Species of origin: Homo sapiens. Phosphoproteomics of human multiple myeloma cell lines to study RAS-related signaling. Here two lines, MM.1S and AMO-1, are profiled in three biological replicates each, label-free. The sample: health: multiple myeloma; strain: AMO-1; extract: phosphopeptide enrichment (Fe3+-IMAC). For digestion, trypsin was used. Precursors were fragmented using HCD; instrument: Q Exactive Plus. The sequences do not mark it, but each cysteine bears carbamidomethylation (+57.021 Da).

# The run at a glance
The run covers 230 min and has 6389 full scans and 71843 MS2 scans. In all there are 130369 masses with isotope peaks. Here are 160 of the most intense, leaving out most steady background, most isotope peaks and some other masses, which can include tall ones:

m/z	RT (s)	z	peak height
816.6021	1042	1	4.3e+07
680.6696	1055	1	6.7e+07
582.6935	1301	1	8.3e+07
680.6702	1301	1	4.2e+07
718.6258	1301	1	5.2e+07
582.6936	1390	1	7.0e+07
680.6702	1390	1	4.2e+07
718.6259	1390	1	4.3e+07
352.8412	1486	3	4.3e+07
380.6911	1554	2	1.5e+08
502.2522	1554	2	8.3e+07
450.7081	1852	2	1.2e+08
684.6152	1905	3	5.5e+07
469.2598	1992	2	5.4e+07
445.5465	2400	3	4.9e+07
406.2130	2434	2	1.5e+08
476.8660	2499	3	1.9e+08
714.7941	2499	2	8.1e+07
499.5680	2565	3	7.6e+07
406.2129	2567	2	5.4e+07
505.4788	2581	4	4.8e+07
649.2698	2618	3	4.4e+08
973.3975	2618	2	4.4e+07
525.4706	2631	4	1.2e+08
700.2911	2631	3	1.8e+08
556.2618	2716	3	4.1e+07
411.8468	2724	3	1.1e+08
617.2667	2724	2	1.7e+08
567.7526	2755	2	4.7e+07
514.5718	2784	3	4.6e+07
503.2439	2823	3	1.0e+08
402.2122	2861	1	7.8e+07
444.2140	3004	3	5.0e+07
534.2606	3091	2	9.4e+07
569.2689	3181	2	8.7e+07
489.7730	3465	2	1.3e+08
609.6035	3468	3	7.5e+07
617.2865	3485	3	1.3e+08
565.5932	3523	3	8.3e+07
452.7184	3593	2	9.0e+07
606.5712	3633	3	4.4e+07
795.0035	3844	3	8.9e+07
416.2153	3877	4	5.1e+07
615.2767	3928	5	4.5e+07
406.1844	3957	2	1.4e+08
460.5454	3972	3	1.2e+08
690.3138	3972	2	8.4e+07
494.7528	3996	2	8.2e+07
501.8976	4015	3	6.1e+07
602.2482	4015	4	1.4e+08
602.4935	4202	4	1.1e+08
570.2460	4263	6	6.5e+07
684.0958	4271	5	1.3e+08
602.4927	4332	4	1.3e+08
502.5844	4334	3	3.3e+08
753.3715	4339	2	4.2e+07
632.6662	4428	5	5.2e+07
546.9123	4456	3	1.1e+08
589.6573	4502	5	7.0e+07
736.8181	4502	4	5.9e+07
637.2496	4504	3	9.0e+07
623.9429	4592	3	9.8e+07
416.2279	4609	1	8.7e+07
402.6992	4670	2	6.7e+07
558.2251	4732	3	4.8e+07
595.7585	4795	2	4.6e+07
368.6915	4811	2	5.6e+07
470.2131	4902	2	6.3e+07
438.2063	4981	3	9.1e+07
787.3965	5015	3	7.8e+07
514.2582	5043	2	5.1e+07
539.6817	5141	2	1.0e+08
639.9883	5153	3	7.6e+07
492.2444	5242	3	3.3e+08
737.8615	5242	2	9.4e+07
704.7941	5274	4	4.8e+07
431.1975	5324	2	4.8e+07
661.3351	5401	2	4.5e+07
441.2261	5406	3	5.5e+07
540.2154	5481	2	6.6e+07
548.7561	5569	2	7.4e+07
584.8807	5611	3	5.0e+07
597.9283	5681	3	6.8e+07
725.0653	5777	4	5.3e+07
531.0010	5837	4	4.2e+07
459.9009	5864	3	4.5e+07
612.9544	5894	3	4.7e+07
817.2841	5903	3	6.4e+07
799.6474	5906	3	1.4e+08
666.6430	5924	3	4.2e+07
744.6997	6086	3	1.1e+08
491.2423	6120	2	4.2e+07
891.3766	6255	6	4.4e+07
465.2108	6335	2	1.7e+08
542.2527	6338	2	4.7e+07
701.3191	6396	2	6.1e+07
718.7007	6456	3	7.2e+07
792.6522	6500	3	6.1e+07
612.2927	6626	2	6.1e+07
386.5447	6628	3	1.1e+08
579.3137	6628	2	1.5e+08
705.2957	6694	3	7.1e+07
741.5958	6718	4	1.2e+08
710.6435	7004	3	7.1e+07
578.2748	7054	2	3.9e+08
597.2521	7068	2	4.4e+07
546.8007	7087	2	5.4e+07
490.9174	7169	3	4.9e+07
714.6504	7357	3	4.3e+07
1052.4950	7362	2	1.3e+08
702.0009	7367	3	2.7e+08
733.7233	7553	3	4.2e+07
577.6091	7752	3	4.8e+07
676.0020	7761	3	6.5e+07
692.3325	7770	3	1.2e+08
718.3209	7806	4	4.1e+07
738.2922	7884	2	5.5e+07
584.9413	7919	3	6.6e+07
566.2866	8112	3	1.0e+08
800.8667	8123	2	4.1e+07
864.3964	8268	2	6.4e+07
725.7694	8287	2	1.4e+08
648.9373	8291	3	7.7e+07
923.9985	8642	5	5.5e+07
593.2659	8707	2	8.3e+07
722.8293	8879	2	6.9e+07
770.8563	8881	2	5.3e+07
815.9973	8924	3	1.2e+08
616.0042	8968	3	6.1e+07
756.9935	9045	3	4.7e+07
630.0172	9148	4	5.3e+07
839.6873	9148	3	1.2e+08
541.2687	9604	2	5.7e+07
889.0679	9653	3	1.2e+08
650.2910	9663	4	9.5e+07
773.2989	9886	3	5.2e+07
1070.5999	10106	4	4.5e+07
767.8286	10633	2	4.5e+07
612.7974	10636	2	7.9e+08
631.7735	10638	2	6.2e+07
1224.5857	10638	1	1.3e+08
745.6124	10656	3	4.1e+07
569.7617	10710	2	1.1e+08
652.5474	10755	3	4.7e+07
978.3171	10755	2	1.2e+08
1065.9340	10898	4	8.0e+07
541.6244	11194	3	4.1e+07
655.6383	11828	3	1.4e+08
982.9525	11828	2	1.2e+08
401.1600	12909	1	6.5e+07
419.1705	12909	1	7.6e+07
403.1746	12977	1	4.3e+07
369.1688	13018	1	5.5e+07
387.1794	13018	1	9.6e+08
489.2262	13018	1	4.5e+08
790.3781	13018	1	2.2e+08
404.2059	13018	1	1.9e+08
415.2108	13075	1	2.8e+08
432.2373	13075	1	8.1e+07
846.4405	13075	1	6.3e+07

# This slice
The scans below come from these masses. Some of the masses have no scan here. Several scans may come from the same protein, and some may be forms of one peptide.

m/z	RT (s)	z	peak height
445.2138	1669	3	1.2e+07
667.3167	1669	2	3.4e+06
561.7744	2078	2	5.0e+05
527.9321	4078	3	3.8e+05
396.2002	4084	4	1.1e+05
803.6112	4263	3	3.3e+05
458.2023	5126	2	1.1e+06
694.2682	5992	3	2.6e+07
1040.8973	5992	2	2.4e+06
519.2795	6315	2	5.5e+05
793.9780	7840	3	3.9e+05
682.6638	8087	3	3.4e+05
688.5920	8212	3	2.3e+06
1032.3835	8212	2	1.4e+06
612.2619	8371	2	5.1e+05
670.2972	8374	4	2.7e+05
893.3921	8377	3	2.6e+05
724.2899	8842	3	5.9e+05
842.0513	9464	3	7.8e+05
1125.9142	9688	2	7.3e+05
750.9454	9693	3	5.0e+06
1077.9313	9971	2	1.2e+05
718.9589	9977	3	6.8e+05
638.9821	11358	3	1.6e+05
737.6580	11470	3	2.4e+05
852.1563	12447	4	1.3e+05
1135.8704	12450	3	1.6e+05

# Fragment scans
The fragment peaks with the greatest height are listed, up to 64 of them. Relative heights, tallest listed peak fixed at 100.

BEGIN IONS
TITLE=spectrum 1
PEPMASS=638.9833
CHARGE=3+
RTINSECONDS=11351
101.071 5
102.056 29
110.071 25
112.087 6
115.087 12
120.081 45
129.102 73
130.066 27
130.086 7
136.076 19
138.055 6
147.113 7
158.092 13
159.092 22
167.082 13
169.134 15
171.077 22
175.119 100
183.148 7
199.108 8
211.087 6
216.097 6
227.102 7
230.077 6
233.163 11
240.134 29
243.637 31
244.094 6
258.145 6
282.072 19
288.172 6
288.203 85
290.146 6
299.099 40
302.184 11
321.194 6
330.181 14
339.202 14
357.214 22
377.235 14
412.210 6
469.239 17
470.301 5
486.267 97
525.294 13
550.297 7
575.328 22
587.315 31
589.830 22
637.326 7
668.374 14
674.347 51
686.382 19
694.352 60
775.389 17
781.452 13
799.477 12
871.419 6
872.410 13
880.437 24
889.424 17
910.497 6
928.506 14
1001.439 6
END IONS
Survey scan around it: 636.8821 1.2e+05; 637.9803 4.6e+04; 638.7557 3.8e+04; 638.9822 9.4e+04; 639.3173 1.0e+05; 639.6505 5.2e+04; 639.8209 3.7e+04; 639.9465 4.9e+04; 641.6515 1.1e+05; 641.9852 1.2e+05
Annotation:
- 102.056: a1
- 112.087: immonium R-17
- 120.081: immonium F
- 158.092: y1-17
- 175.119: y1
- 199.108: int TP
- 216.097: int NT
- 240.134: b2-18
- 243.637: y4^2
- 244.094: int EN
- 258.145: b2
- 290.146: y2
- 339.202: b3-18
- 357.214: b3
- 469.239: y4-17
- 470.301: b4
- 486.267: y4
- 587.315: y5
- 674.347: y6
- 686.382: b6-98
- 775.389: y7
- 799.477: b7-98
- 871.419: y8-18
- 872.410: y8-17
- 928.506: b8-98
Candidates, best first:
#1 EKVIS(ph)FIENTSTPVDR: 90%
Protein: TBC1 domain family member 23 (TBC1D23, Q9NUY8)

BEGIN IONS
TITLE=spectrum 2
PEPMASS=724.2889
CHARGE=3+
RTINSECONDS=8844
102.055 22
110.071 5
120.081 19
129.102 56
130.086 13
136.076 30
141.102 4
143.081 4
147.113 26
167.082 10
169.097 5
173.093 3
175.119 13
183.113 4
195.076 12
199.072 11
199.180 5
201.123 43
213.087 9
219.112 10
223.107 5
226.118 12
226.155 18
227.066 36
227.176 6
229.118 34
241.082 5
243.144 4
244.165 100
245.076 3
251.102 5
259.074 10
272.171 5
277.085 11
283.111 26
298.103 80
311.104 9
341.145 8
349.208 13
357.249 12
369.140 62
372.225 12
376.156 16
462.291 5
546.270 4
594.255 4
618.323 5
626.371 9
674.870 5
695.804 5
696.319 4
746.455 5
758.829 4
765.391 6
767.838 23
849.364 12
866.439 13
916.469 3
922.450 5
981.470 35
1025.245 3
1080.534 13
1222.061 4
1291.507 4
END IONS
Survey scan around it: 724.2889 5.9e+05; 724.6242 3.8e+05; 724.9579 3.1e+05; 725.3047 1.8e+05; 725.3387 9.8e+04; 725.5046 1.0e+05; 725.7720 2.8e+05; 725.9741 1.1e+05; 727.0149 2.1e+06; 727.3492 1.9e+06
Annotation:
- 102.055: immonium E
- 120.081: immonium F
- 129.102: y1-18
- 130.086: y1-17
- 136.076: immonium Y
- 147.113: y1
- 201.123: a2
- 226.155: y2-18
- 229.118: b2
- 244.165: y2
- 357.249: y3
- 376.156: b3
- 546.270: y9^2
- 695.804: y12-98^2
- 746.455: y6
- 767.838: y14-98^2
- 849.364: y15-98^2
Candidates, best first:
#1 VEM(ox)YSGS(ph)DDDDDFNKLPK: 75%
#2 VEM(ox)YS(ph)GSDDDDDFNKLPK: 25%
Protein: Eukaryotic translation initiation factor 5B (EIF5B, O60841)

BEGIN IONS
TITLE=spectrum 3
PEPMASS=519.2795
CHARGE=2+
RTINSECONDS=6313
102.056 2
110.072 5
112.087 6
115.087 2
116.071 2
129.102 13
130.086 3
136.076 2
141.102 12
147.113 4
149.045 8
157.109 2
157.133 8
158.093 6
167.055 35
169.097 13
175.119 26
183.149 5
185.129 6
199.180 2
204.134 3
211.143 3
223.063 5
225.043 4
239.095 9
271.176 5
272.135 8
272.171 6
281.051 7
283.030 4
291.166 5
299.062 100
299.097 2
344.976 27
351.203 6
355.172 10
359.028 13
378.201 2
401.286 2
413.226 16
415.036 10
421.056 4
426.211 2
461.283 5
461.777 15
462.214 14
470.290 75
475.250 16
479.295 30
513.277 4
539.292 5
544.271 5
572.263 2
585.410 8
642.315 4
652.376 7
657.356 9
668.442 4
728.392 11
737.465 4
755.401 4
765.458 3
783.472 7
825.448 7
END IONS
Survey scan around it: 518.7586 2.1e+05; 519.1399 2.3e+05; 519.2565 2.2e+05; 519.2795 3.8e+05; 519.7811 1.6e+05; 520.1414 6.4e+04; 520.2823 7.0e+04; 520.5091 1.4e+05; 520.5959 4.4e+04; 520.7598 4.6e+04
Annotation:
- 112.087: immonium R-17
- 157.109: y1-18
- 158.093: y1-17
- 175.119: y1
- 271.176: y2-17
- 272.135: b2
- 355.172: b3-98
- 401.286: y3
- 426.211: b4-98
- 470.290: parent-98^2
- 539.292: b5-98
- 585.410: y5
- 652.376: b6-98
- 668.442: y6-98
- 765.458: b7-98
- 783.472: y7-98
Candidates, best first:
#1 RDT(ph)ALLLR: 99%
Protein: Hormone-sensitive lipase (LIPE, Q05469)

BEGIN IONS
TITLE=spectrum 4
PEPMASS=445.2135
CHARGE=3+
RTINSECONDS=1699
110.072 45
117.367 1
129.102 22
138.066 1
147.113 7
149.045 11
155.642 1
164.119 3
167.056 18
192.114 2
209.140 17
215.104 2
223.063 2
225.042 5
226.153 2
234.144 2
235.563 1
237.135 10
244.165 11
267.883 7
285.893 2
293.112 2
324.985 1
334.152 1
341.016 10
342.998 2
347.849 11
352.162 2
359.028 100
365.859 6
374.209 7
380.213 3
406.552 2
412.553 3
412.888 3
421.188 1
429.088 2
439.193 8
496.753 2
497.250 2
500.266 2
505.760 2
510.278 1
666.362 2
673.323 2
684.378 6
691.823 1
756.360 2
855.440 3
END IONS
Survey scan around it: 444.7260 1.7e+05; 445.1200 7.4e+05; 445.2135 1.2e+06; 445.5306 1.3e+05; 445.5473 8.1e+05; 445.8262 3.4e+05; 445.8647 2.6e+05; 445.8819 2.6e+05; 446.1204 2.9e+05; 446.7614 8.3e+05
Annotation:
- 110.072: immonium H
- 129.102: y1-18
- 147.113: y1
- 209.140: a2
- 226.153: y2-18
- 237.135: b2
- 244.165: y2
- 334.152: b3-18
- 352.162: b3
- 412.553: parent-98^3
- 412.888: parent-98^3 13C
- 439.193: b4
- 496.753: b9-98^2
- 497.250: b9-98^2 13C
- 500.266: y9-98^2
- 684.378: y6-98
Candidates, best first:
#1 HVDSLSQRS(ph)PK: 90%
#2 HVDSLS(ph)QRSPK: 5%
Protein: Septin-9 (SEPTIN9, Q9UHD8)

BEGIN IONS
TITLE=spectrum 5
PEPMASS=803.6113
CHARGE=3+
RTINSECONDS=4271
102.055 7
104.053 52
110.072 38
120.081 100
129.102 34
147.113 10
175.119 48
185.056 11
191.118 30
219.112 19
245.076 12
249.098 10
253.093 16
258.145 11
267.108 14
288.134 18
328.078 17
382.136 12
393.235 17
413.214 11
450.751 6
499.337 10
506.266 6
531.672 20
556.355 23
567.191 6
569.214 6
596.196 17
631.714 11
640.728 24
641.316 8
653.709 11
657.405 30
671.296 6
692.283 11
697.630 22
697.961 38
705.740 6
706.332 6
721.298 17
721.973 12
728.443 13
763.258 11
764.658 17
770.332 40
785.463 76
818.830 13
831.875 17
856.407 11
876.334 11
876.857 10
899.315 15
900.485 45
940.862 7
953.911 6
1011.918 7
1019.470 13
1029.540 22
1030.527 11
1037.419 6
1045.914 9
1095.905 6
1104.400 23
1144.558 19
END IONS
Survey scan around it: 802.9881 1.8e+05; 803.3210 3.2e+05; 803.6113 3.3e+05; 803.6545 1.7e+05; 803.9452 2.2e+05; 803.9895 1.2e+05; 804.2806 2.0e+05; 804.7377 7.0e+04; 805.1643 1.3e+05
Annotation:
- 102.055: immonium E
- 104.053: immonium M
- 110.072: immonium H
- 129.102: y1-18
- 147.113: y1
- 258.145: y2-18
- 413.214: y3
- 671.296: y5
- 818.830: y13^2
- 856.407: y7
- 876.334: y14^2
- 940.862: y15^2
- 1019.470: y8
Candidates, best first:
#1 MS(ph)DDEDDDEEEYGKEEHEK: 90%
Protein: Transcription elongation factor SPT6 (SUPT6H, Q7KZ85)

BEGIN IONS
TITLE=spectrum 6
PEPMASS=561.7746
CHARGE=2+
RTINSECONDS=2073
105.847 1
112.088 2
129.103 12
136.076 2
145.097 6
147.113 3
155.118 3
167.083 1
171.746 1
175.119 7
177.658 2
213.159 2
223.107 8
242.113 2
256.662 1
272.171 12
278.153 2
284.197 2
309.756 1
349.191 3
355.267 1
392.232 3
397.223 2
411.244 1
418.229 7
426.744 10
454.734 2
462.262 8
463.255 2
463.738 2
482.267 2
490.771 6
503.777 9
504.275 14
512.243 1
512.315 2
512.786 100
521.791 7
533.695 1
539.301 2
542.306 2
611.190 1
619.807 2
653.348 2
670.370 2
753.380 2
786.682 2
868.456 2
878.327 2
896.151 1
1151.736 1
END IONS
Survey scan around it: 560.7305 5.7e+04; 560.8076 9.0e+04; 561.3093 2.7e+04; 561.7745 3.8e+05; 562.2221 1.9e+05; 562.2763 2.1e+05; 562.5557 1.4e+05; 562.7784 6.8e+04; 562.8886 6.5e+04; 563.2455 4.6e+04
Annotation: no ion series assigned
Candidates, best first: no reliable match

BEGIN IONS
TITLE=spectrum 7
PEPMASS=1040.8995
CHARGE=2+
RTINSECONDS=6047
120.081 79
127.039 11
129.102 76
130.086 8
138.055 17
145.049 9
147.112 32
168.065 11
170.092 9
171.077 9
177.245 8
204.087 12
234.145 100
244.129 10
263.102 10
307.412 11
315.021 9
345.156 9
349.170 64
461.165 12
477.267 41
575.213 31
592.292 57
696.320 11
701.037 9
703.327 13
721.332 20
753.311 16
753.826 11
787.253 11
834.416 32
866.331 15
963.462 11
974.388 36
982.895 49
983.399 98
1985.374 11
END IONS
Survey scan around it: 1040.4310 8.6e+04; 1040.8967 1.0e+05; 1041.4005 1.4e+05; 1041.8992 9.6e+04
Annotation:
- 120.081: immonium F
- 129.102: y1-18
- 130.086: y1-17
- 147.112: y1
- 234.145: y2
- 244.129: int DK
- 263.102: int FD
- 345.156: b3-18
- 349.170: y3
- 461.165: b4-17
- 477.267: y4
- 575.213: b5-18
- 592.292: y5
- 703.327: y6-18
- 721.332: y6
- 753.311: y13-98^2
- 834.416: y7
- 963.462: y8
Candidates, best first:
#1 QSFDDNDS(ph)EELEDKDSK: 99%
Protein: Eukaryotic translation initiation factor 5B (EIF5B, O60841)

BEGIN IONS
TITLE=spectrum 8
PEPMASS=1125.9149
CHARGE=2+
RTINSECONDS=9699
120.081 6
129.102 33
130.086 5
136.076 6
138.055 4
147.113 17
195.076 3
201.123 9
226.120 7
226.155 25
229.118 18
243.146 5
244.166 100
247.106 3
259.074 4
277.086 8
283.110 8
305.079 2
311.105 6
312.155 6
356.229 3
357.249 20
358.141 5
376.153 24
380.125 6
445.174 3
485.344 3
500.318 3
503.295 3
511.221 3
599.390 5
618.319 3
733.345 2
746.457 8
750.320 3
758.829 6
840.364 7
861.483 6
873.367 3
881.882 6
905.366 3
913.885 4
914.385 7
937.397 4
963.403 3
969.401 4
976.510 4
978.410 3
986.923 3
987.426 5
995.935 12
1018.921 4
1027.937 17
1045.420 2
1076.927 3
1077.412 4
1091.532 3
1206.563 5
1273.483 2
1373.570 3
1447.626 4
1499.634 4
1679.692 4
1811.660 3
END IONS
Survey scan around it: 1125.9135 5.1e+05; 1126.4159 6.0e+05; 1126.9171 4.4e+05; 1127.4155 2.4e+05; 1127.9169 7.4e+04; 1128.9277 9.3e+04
Annotation:
- 120.081: immonium F
- 129.102: y1-18
- 130.086: y1-17
- 136.076: immonium Y
- 147.113: y1
- 201.123: a2
- 226.155: y2-18
- 229.118: b2
- 243.146: int NK
- 244.166: y2
- 259.074: int EM(ox)-18
- 277.086: int EM(ox)
- 283.110: int M(ox)Y-28
- 311.105: int M(ox)Y
- 312.155: b3-64
- 356.229: int NKL
- 357.249: y3
- 358.141: b3-18
- 376.153: b3
- 485.344: y4
- 503.295: int FNKL
- 599.390: y5
- 746.457: y6
- 861.483: y7
- 976.510: y8
- 1076.927: parent-98^2
- 1091.532: y9
- 1206.563: y10
- 1447.626: y13-98
Candidates, best first:
#1 VEM(ox)YS(ph)GS(ph)DDDDDFNKLPK: 65%
#2 VEM(ox)Y(ph)SGS(ph)DDDDDFNKLPK: 20%
#3 VEM(ox)Y(ph)S(ph)GSDDDDDFNKLPK: 15%
Protein: Eukaryotic translation initiation factor 5B (EIF5B, O60841)

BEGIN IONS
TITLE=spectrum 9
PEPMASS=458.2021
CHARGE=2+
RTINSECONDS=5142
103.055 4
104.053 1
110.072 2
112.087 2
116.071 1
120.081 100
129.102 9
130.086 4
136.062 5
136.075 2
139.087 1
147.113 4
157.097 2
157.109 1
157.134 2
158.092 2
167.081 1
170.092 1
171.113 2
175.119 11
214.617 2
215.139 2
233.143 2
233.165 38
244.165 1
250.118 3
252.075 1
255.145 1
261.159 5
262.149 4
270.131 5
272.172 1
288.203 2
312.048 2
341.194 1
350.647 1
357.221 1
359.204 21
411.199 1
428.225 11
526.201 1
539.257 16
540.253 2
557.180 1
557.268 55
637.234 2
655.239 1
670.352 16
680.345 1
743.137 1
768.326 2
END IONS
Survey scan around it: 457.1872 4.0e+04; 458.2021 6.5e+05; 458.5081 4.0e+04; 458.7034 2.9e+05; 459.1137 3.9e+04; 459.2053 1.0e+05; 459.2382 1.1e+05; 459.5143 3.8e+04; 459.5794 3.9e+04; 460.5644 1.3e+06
Annotation:
- 112.087: immonium R-17
- 120.081: immonium F
- 157.109: y1-18
- 158.092: y1-17
- 175.119: y1
- 214.617: y4-98^2
- 233.165: a2
- 261.159: b2
- 262.149: y2
- 341.194: y3-18
- 359.204: y3
- 428.225: y4-98
- 526.201: y4
- 557.268: y5-98
- 637.234: y5-18
- 655.239: y5
- 670.352: y6-98
- 768.326: y6
Candidates, best first:
#1 FLES(ph)PSR: 99%
Protein: YEATS domain-containing protein 2 (YEATS2, Q9ULM3)

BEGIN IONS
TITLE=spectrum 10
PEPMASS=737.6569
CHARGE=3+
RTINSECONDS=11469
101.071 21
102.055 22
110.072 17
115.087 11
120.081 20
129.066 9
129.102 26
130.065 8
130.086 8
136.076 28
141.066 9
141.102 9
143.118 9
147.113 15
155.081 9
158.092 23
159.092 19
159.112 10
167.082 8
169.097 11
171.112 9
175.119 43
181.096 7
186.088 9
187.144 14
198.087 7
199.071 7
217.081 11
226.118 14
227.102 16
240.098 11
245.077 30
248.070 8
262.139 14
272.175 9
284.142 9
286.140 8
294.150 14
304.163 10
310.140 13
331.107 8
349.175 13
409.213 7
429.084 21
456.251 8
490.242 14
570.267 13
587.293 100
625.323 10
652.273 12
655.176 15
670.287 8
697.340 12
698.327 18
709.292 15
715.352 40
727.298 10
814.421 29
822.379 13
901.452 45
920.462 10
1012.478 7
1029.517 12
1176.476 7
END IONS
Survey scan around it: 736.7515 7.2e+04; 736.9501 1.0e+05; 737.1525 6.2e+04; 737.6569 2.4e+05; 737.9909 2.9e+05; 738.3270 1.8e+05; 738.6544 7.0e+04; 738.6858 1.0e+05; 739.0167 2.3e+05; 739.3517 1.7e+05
Annotation:
- 101.071: immonium Q
- 102.055: immonium E
- 143.118: int LG-28
- 158.092: y1-17
- 159.092: immonium W
- 171.112: int LG
- 175.119: y1
- 217.081: int DE-28
- 226.118: int QP
- 227.102: int PE
- 245.077: int DE
- 248.070: b2
- 284.142: int PW
- 286.140: int GLD
- 294.150: y4^2
- 304.163: y2
- 331.107: b3-98
- 349.175: y5-18^2
- 429.084: b3
- 490.242: y3
- 570.267: y4-17
- 587.293: y4
- 625.323: int PELGLD
- 655.176: b5
- 670.287: b6-98
- 697.340: y5-18
- 698.327: y5-17
- 715.352: y5
- 814.421: y6
- 901.452: y7
- 1012.478: y8-17
- 1029.517: y8
Candidates, best first:
#1 CST(ph)PELGLDEQSVQPWER: 85%
#2 CS(ph)TPELGLDEQSVQPWER: 5%
Protein: KAT8 regulatory NSL complex subunit 1 (KANSL1, Q7Z3B3)

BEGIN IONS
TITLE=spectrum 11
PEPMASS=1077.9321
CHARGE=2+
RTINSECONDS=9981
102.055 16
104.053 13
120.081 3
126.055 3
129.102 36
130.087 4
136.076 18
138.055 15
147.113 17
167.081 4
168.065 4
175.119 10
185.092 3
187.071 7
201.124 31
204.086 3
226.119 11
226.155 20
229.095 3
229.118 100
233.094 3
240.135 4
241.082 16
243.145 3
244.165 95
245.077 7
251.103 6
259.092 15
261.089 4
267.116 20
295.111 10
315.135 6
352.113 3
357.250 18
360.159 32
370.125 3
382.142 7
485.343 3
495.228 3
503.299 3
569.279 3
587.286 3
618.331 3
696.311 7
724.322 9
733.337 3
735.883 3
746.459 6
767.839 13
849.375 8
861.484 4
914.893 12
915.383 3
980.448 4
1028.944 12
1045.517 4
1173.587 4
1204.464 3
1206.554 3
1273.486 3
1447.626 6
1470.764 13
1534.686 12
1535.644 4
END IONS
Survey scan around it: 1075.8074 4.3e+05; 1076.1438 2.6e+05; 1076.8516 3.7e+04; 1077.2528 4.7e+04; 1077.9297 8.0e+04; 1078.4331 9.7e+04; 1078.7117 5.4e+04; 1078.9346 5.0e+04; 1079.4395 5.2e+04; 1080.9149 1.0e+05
Annotation:
- 102.055: immonium E
- 104.053: immonium M
- 120.081: immonium F
- 129.102: y1-18
- 130.087: y1-17
- 136.076: immonium Y
- 147.113: y1
- 201.124: a2
- 226.155: y2-18
- 229.118: b2
- 233.094: int EM-28
- 243.145: int NK
- 244.165: y2
- 251.103: int YS
- 261.089: int EM
- 267.116: int MY-28
- 295.111: int MY
- 357.250: y3
- 360.159: b3
- 382.142: int MYS
- 485.343: y4
- 503.299: int FNKL
- 724.322: y13-98^2
- 746.459: y6
- 767.839: y14-98^2
- 849.375: y15-98^2
- 861.484: y7
- 914.893: y16-98^2
- 1028.944: parent-98^2
- 1206.554: y10
- 1447.626: y13-98
Candidates, best first:
#1 VEMYSGS(ph)DDDDDFNKLPK: 90%
#2 VEMYS(ph)GSDDDDDFNKLPK: 5%
Protein: Eukaryotic translation initiation factor 5B (EIF5B, O60841)

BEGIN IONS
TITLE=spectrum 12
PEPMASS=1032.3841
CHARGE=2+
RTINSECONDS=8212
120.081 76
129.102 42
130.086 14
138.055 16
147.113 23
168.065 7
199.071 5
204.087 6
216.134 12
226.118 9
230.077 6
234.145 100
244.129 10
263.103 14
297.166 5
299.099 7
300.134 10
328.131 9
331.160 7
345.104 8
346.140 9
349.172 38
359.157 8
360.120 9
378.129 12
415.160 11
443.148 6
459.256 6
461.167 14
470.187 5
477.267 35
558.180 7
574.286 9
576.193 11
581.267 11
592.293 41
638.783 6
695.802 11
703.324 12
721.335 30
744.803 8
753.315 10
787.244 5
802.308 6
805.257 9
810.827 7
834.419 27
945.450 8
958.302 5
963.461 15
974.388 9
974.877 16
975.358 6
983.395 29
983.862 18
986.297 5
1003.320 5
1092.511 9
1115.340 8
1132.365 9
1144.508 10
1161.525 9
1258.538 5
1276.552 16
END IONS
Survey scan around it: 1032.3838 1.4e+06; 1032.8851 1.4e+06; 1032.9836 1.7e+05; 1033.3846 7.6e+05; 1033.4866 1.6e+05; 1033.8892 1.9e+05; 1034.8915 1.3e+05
Against scan 7, this peptide measures about 17.03 Da lighter. The peaks in common include scan 7's y1, y2, y3, y4, y5, y6, y7 and y8.
Annotation:
- 120.081: immonium F
- 129.102: y1-18
- 130.086: y1-17
- 147.113: y1
- 199.071: b2
- 216.134: y2-18
- 230.077: int DN
- 234.145: y2
- 244.129: int DK
- 263.103: int FD
- 328.131: b3-18
- 331.160: y3-18
- 345.104: int DDN
- 346.140: b3
- 349.172: y3
- 359.157: int DKD
- 378.129: int FDD
- 459.256: y4-18
- 461.167: b4
- 477.267: y4
- 558.180: b5-18
- 574.286: y5-18
- 576.193: b5
- 581.267: y10-98^2
- 592.293: y5
- 638.783: y11-98^2
- 695.802: y12-98^2
- 703.324: y6-18
- 721.335: y6
- 753.315: y13-98^2
- 802.308: y13^2
- 805.257: b7
- 810.827: y14-98^2
- 834.419: y7
- 945.450: y8-18
- 963.461: y8
- 983.395: parent-98^2
- 1003.320: b9-98
- 1092.511: y9
- 1132.365: b10-98
- 1161.525: y10-98
- 1276.552: y11-98
Candidates, best first:
#1 (pyro)-QSFDDNDS(ph)EELEDKDSK: 99%
Protein: Eukaryotic translation initiation factor 5B (EIF5B, O60841)

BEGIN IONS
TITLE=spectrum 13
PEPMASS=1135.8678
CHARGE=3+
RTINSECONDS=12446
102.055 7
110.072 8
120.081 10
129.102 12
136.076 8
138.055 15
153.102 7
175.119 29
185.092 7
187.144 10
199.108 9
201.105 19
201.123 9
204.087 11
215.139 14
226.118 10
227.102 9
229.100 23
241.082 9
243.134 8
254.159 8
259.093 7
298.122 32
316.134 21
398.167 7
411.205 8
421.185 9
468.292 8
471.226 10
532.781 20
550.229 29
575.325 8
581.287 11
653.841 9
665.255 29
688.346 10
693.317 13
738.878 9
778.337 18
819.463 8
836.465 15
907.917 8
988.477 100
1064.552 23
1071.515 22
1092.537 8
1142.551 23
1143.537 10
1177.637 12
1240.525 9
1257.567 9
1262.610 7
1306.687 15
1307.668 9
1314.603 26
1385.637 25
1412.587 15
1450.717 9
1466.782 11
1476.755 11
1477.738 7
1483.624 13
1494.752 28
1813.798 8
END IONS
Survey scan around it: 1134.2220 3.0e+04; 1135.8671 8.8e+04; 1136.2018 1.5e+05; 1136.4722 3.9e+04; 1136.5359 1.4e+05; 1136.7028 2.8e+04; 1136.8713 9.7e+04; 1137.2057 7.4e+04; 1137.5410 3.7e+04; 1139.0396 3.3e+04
Annotation:
- 102.055: immonium E
- 175.119: y1
- 185.092: int PS
- 187.144: a2
- 199.108: int TP
- 201.105: int PM-28
- 201.123: int SI
- 215.139: b2
- 229.100: int PM
- 243.134: int IE
- 254.159: int PR
- 298.122: int SPM-18
- 316.134: int SPM
- 421.185: y3
- 468.292: b4
- 471.226: int PMIE
- 532.781: b10^2
- 550.229: y4
- 653.841: b12^2
- 665.255: y5
- 693.317: y13-98^2
- 738.878: b14-18^2
- 778.337: y6
- 836.465: b8
- 988.477: y8
- 1064.552: b10
- 1071.515: y9-98
- 1142.551: y10-98
- 1177.637: b11
- 1240.525: y10
- 1257.567: y11-98
- 1306.687: b12
- 1385.637: y13-98
- 1412.587: y12
- 1476.755: b14-18
- 1477.738: b14-17
- 1483.624: y13
- 1494.752: b14
Candidates, best first:
#1 LTPRPSPSPMIESTPMSIAGDAT(ph)PLLDEMDR: 99%
Protein: Transcription elongation factor SPT6 (SUPT6H, Q7KZ85)

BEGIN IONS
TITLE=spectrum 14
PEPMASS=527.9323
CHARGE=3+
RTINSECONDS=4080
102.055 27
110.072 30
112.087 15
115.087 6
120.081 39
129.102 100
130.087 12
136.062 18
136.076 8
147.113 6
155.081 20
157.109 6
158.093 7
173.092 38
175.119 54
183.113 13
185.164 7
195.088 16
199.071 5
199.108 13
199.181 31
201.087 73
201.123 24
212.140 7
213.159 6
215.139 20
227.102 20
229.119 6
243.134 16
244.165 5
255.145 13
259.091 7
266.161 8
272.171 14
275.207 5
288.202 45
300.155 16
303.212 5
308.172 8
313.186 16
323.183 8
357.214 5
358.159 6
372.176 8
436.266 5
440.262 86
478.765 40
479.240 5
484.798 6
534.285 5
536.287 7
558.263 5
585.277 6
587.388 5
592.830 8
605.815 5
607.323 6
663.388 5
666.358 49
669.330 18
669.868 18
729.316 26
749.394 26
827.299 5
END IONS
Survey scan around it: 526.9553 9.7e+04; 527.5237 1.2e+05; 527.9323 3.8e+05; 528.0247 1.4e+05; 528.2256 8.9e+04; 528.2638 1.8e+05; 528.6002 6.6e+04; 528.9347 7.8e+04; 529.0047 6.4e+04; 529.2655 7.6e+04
Annotation:
- 102.055: immonium E
- 110.072: immonium H
- 112.087: immonium R-17
- 157.109: y1-18
- 158.093: y1-17
- 173.092: a2
- 175.119: y1
- 201.087: b2
- 255.145: y2-17
- 272.171: y2
- 300.155: b3
- 308.172: int LGH
- 323.183: int GHK
- 436.266: int LGHK
- 440.262: y4
- 536.287: y10-98^2
- 585.277: y10^2
- 592.830: y11-98^2
- 607.323: b6
- 666.358: y6
- 749.394: y7-98
Candidates, best first:
#1 AEVLGHKT(ph)PEPAPR: 99%
Protein: Septin-9 (SEPTIN9, Q9UHD8)

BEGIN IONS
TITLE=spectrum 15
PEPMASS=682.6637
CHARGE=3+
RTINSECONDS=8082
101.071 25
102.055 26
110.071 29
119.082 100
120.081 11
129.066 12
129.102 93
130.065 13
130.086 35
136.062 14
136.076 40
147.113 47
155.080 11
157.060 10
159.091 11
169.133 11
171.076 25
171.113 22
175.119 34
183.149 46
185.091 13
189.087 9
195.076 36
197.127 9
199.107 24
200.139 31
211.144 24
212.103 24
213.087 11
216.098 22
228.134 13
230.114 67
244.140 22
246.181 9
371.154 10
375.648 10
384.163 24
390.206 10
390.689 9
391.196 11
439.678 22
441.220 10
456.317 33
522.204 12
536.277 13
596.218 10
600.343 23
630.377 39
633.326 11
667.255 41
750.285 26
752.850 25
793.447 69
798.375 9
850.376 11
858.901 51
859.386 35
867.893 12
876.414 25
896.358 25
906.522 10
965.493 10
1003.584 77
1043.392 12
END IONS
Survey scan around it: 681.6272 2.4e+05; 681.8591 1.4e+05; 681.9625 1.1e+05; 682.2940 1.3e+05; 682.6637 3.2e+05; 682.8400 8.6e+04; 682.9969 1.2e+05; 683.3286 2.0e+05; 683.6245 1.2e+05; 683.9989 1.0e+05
Annotation:
- 101.071: immonium Q
- 129.102: y1-18
- 130.086: y1-17
- 136.076: immonium Y
- 147.113: y1
- 212.103: int GAT-18
- 230.114: int GAT
- 244.140: b2
- 246.181: y2
- 375.648: b7-18^2
- 439.678: b8-18^2
- 441.220: b4-98
- 456.317: y4
- 522.204: b9^2
- 596.218: b5
- 630.377: y6
- 667.255: b6
- 750.285: b7-18
- 793.447: y7
- 798.375: b8-98
- 896.358: b8
- 906.522: y8
- 1003.584: y9
- 1043.392: b9
Candidates, best first:
#1 RSS(ph)QGATQM(ox)PLYSSPIVK: 85%
#2 RS(ph)SQGATQM(ox)PLYSSPIVK: 10%
Protein: Hormone-sensitive lipase (LIPE, Q05469)

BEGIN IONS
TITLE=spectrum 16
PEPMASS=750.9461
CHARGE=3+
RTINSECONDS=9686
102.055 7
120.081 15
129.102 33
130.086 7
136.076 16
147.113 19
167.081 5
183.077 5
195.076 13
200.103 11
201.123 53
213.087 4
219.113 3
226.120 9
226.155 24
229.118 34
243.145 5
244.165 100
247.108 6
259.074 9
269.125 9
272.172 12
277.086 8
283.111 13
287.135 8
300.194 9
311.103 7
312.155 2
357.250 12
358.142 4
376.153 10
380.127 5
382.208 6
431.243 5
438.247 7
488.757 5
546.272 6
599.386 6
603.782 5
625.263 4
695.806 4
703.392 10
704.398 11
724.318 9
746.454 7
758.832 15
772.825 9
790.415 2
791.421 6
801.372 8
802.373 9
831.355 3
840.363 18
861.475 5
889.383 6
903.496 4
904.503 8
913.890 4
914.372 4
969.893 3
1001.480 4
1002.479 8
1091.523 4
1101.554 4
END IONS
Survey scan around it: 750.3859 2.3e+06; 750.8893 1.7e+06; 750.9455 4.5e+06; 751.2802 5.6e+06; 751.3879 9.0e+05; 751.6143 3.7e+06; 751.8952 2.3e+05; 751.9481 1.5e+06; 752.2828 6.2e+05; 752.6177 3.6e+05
Compared with scan 11, this peptide measures about 95.97 Da heavier. The peaks in common include that scan's b2, y1, y2, y3, y6 and y7.
Annotation:
- 102.055: immonium E
- 120.081: immonium F
- 129.102: y1-18
- 130.086: y1-17
- 136.076: immonium Y
- 147.113: y1
- 201.123: a2
- 226.155: y2-18
- 229.118: b2
- 243.145: int NK
- 244.165: y2
- 259.074: int EM(ox)-18
- 277.086: int EM(ox)
- 283.111: int M(ox)Y-28
- 300.194: y5^2
- 311.103: int M(ox)Y
- 312.155: b3-64
- 357.250: y3
- 358.142: b3-18
- 376.153: b3
- 431.243: y7^2
- 488.757: y8^2
- 546.272: y9^2
- 599.386: y5
- 603.782: y10^2
- 695.806: y12-98^2
- 724.318: y13-98^2
- 746.454: y6
- 861.475: y7
- 1091.523: y9
Candidates, best first:
#1 VEM(ox)YS(ph)GS(ph)DDDDDFNKLPK: 60%
#2 VEM(ox)Y(ph)SGS(ph)DDDDDFNKLPK: 40%
Protein: Eukaryotic translation initiation factor 5B (EIF5B, O60841)

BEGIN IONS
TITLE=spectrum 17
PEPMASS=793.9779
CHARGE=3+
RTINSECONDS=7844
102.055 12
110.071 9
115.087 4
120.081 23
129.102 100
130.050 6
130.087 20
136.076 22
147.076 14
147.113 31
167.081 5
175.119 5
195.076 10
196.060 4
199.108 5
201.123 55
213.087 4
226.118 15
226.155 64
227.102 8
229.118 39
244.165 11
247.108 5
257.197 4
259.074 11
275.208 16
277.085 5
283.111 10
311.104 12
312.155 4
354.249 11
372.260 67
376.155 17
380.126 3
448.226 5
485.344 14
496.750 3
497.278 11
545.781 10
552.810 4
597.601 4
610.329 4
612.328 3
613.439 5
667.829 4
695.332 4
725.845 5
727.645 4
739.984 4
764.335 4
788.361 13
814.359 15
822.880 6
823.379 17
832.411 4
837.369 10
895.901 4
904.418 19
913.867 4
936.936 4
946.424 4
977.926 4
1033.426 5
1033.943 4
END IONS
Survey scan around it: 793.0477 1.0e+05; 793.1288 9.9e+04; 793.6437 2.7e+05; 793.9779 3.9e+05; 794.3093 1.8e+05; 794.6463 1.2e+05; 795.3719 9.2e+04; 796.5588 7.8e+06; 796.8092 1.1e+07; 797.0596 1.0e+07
Annotation:
- 102.055: immonium E
- 120.081: immonium F
- 129.102: y1-18
- 130.087: y1-17
- 136.076: immonium Y
- 147.113: y1
- 201.123: a2
- 226.155: int PK
- 229.118: b2
- 257.197: y2-18
- 259.074: int EM(ox)-18
- 275.208: y2
- 277.085: int EM(ox)
- 283.111: int M(ox)Y-28
- 311.104: int M(ox)Y
- 312.155: b3-64
- 354.249: y3-18
- 372.260: y3
- 376.155: b3
- 485.344: y4
- 552.810: y9^2
- 610.329: y10^2
- 613.439: y5
- 667.829: y11^2
- 788.361: y14-98^2
- 837.369: y14^2
Candidates, best first:
#1 VEM(ox)YS(ph)GS(ph)DDDDDFNKLPKK picked at isotope +1: 85%
#2 VEM(ox)Y(ph)SGS(ph)DDDDDFNKLPKK picked at isotope +1: 15%
Protein: Eukaryotic translation initiation factor 5B (EIF5B, O60841)

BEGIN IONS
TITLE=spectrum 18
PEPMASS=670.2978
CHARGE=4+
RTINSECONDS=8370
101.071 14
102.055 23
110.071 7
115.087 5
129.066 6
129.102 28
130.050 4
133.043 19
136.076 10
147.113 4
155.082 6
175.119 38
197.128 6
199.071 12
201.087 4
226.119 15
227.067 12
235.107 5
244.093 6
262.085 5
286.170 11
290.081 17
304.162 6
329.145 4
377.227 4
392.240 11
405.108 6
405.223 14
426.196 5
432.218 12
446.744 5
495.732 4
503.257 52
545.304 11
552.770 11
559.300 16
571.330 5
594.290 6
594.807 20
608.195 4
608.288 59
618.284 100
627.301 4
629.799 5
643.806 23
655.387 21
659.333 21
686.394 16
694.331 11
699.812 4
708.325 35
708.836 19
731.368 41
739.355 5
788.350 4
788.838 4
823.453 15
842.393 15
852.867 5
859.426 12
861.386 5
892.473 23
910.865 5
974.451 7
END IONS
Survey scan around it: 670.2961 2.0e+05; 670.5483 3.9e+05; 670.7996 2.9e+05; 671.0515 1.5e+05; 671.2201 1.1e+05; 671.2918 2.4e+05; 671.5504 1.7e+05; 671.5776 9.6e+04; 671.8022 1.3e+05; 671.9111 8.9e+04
Annotation:
- 101.071: immonium Q
- 102.055: immonium E
- 110.071: immonium H
- 133.043: immonium C(cam)
- 175.119: y1
- 201.087: int AE
- 226.119: int PQ
- 244.093: int DQ
- 262.085: int EC-28
- 290.081: int EC
- 304.162: y2
- 329.145: int QAE
- 377.227: a3
- 405.108: int CED
- 405.223: b3
- 426.196: int PQAE
- 432.218: y3
- 446.744: b8-98^2
- 495.732: b8^2
- 503.257: y4
- 559.300: b10-98^2
- 594.807: b11-98^2
- 608.288: b10^2
- 618.284: y5
- 643.806: b11^2
- 659.333: b12-98^2
- 686.394: b6
- 699.812: b12-17^2
- 708.325: b12^2
- 731.368: y6
- 739.355: b13-98^2
- 788.350: b13^2
- 823.453: b7
- 842.393: y7-17
- 852.867: b14^2
- 859.426: y7
- 861.386: b15-98^2
- 892.473: b8-98
- 974.451: y8
Candidates, best first:
#1 RTFPLAHS(ph)PQAECEDQLDAQER: 99%
Protein: KAT8 regulatory NSL complex subunit 1 (KANSL1, Q7Z3B3)

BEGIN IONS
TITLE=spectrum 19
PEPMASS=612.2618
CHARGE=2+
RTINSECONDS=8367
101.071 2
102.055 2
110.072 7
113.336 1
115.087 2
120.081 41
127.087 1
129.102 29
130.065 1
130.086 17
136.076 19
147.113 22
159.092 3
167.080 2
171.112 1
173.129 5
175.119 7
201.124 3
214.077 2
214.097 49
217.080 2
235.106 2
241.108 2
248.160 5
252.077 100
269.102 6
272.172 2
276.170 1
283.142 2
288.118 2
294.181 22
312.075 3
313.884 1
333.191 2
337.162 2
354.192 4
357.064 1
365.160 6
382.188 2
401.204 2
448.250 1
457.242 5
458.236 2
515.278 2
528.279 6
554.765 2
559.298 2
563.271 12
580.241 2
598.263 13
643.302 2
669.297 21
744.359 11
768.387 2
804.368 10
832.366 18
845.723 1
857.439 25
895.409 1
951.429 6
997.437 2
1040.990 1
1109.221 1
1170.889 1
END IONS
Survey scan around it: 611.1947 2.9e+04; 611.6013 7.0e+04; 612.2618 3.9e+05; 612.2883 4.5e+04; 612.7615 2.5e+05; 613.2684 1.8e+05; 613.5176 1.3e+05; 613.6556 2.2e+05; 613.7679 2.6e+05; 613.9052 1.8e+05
Annotation: no ion series assigned
Candidates, best first: not identified

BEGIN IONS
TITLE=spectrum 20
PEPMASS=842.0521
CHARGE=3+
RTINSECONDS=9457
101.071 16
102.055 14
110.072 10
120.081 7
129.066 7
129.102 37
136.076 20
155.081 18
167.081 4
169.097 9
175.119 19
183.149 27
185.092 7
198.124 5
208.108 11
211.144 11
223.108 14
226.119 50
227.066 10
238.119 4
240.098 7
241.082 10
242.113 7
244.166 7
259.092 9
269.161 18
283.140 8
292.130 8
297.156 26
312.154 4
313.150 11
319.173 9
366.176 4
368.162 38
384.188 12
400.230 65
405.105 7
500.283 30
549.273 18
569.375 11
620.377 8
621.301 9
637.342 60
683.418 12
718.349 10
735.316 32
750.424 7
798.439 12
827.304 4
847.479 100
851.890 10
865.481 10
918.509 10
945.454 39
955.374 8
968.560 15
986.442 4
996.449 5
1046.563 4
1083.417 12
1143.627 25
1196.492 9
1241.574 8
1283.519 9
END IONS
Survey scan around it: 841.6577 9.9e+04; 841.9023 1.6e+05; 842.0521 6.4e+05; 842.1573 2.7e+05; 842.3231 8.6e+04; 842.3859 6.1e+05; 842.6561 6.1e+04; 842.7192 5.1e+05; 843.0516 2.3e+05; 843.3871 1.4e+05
Annotation:
- 101.071: immonium Q
- 102.055: immonium E
- 129.066: int GA
- 136.076: immonium Y
- 155.081: int PG
- 167.081: int SP-18
- 169.097: int AP
- 175.119: y1
- 183.149: int PL-28
- 185.092: int SP
- 211.144: int PL
- 226.119: int PGA
- 242.113: int SPG
- 292.130: int YQ
- 297.156: int PGAA
- 313.150: int SPGA
- 319.173: y7-98^2
- 368.162: y7^2
- 400.230: y4
- 405.105: int DCE
- 621.301: y13^2
- 637.342: y7-98
- 735.316: y7
- 750.424: y8-98
- 827.304: b6
- 847.479: y9-98
- 918.509: y10-98
- 945.454: y9
- 955.374: b7
- 1046.563: y12-98
- 1083.417: b8
- 1143.627: y13-98
- 1196.492: b9
- 1283.519: b10
Candidates, best first:
#1 MKDCEYQQISPGAAPLPAS(ph)PGAR: 99%
Protein: Palmitoyltransferase ZDHHC18 (ZDHHC18, Q9NUE0)

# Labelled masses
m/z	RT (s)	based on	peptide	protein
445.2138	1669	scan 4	HVDSLSQRS(ph)PK (site uncertain)	SEPTIN9
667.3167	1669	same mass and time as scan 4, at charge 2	HVDSLSQRS(ph)PK (site uncertain)	SEPTIN9
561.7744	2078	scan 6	not assigned	-
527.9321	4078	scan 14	AEVLGHKT(ph)PEPAPR	SEPTIN9
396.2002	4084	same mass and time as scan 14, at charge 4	AEVLGHKT(ph)PEPAPR	SEPTIN9
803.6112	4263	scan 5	MS(ph)DDEDDDEEEYGKEEHEK	SUPT6H
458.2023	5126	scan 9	FLES(ph)PSR	YEATS2
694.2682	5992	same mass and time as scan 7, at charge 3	QSFDDNDS(ph)EELEDKDSK	EIF5B
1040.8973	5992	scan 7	QSFDDNDS(ph)EELEDKDSK	EIF5B
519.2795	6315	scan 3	RDT(ph)ALLLR	LIPE
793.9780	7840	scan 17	VEM(ox)YS(ph)GS(ph)DDDDDFNKLPKK picked at isotope +1 (site uncertain)	EIF5B
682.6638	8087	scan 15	RSS(ph)QGATQM(ox)PLYSSPIVK (site uncertain)	LIPE
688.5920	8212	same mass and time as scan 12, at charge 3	(pyro)-QSFDDNDS(ph)EELEDKDSK	EIF5B
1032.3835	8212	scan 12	(pyro)-QSFDDNDS(ph)EELEDKDSK	EIF5B
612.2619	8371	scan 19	not assigned	-
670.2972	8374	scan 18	RTFPLAHS(ph)PQAECEDQLDAQER	KANSL1
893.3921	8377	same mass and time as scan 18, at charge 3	RTFPLAHS(ph)PQAECEDQLDAQER	KANSL1
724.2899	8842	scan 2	VEM(ox)YSGS(ph)DDDDDFNKLPK (site uncertain)	EIF5B
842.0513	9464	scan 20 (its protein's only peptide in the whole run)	MKDCEYQQISPGAAPLPAS(ph)PGAR	ZDHHC18 (rests on one peptide)
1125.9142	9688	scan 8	VEM(ox)YS(ph)GS(ph)DDDDDFNKLPK (site uncertain)	EIF5B
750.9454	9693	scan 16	VEM(ox)YS(ph)GS(ph)DDDDDFNKLPK (site uncertain)	EIF5B
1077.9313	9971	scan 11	VEMYSGS(ph)DDDDDFNKLPK (site uncertain)	EIF5B
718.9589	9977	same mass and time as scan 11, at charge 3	VEMYSGS(ph)DDDDDFNKLPK (site uncertain)	EIF5B
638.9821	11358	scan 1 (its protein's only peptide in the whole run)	EKVIS(ph)FIENTSTPVDR	TBC1D23 (rests on one peptide)
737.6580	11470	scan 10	CST(ph)PELGLDEQSVQPWER (site uncertain)	KANSL1
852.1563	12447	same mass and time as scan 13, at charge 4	LTPRPSPSPMIESTPMSIAGDAT(ph)PLLDEMDR	SUPT6H
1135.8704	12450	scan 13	LTPRPSPSPMIESTPMSIAGDAT(ph)PLLDEMDR	SUPT6H

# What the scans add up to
- Scans 2, 7, 8, 11, 12, 16 and 17: 3 peptides of Eukaryotic translation initiation factor 5B (EIF5B, O60841). These scans cover residues 106-122 and 131-149 of its 1220 residues.
- Scans 3 and 15: 2 peptides of Hormone-sensitive lipase (LIPE, Q05469). These scans cover residues 811-818 and 949-966 of its 1076 residues.
- Scans 4 and 14: 2 peptides of Septin-9 (SEPTIN9, Q9UHD8). These scans cover residues 77-87 and 135-148 of its 586 residues.
- Scans 5 and 13: 2 peptides of Transcription elongation factor SPT6 (SUPT6H, Q7KZ85). These scans cover residues 124-142 and 1696-1726 of its 1726 residues.
- Scans 10 and 18: 2 peptides of KAT8 regulatory NSL complex subunit 1 (KANSL1, Q7Z3B3). These scans cover residues 1020-1059 of its 1105 residues.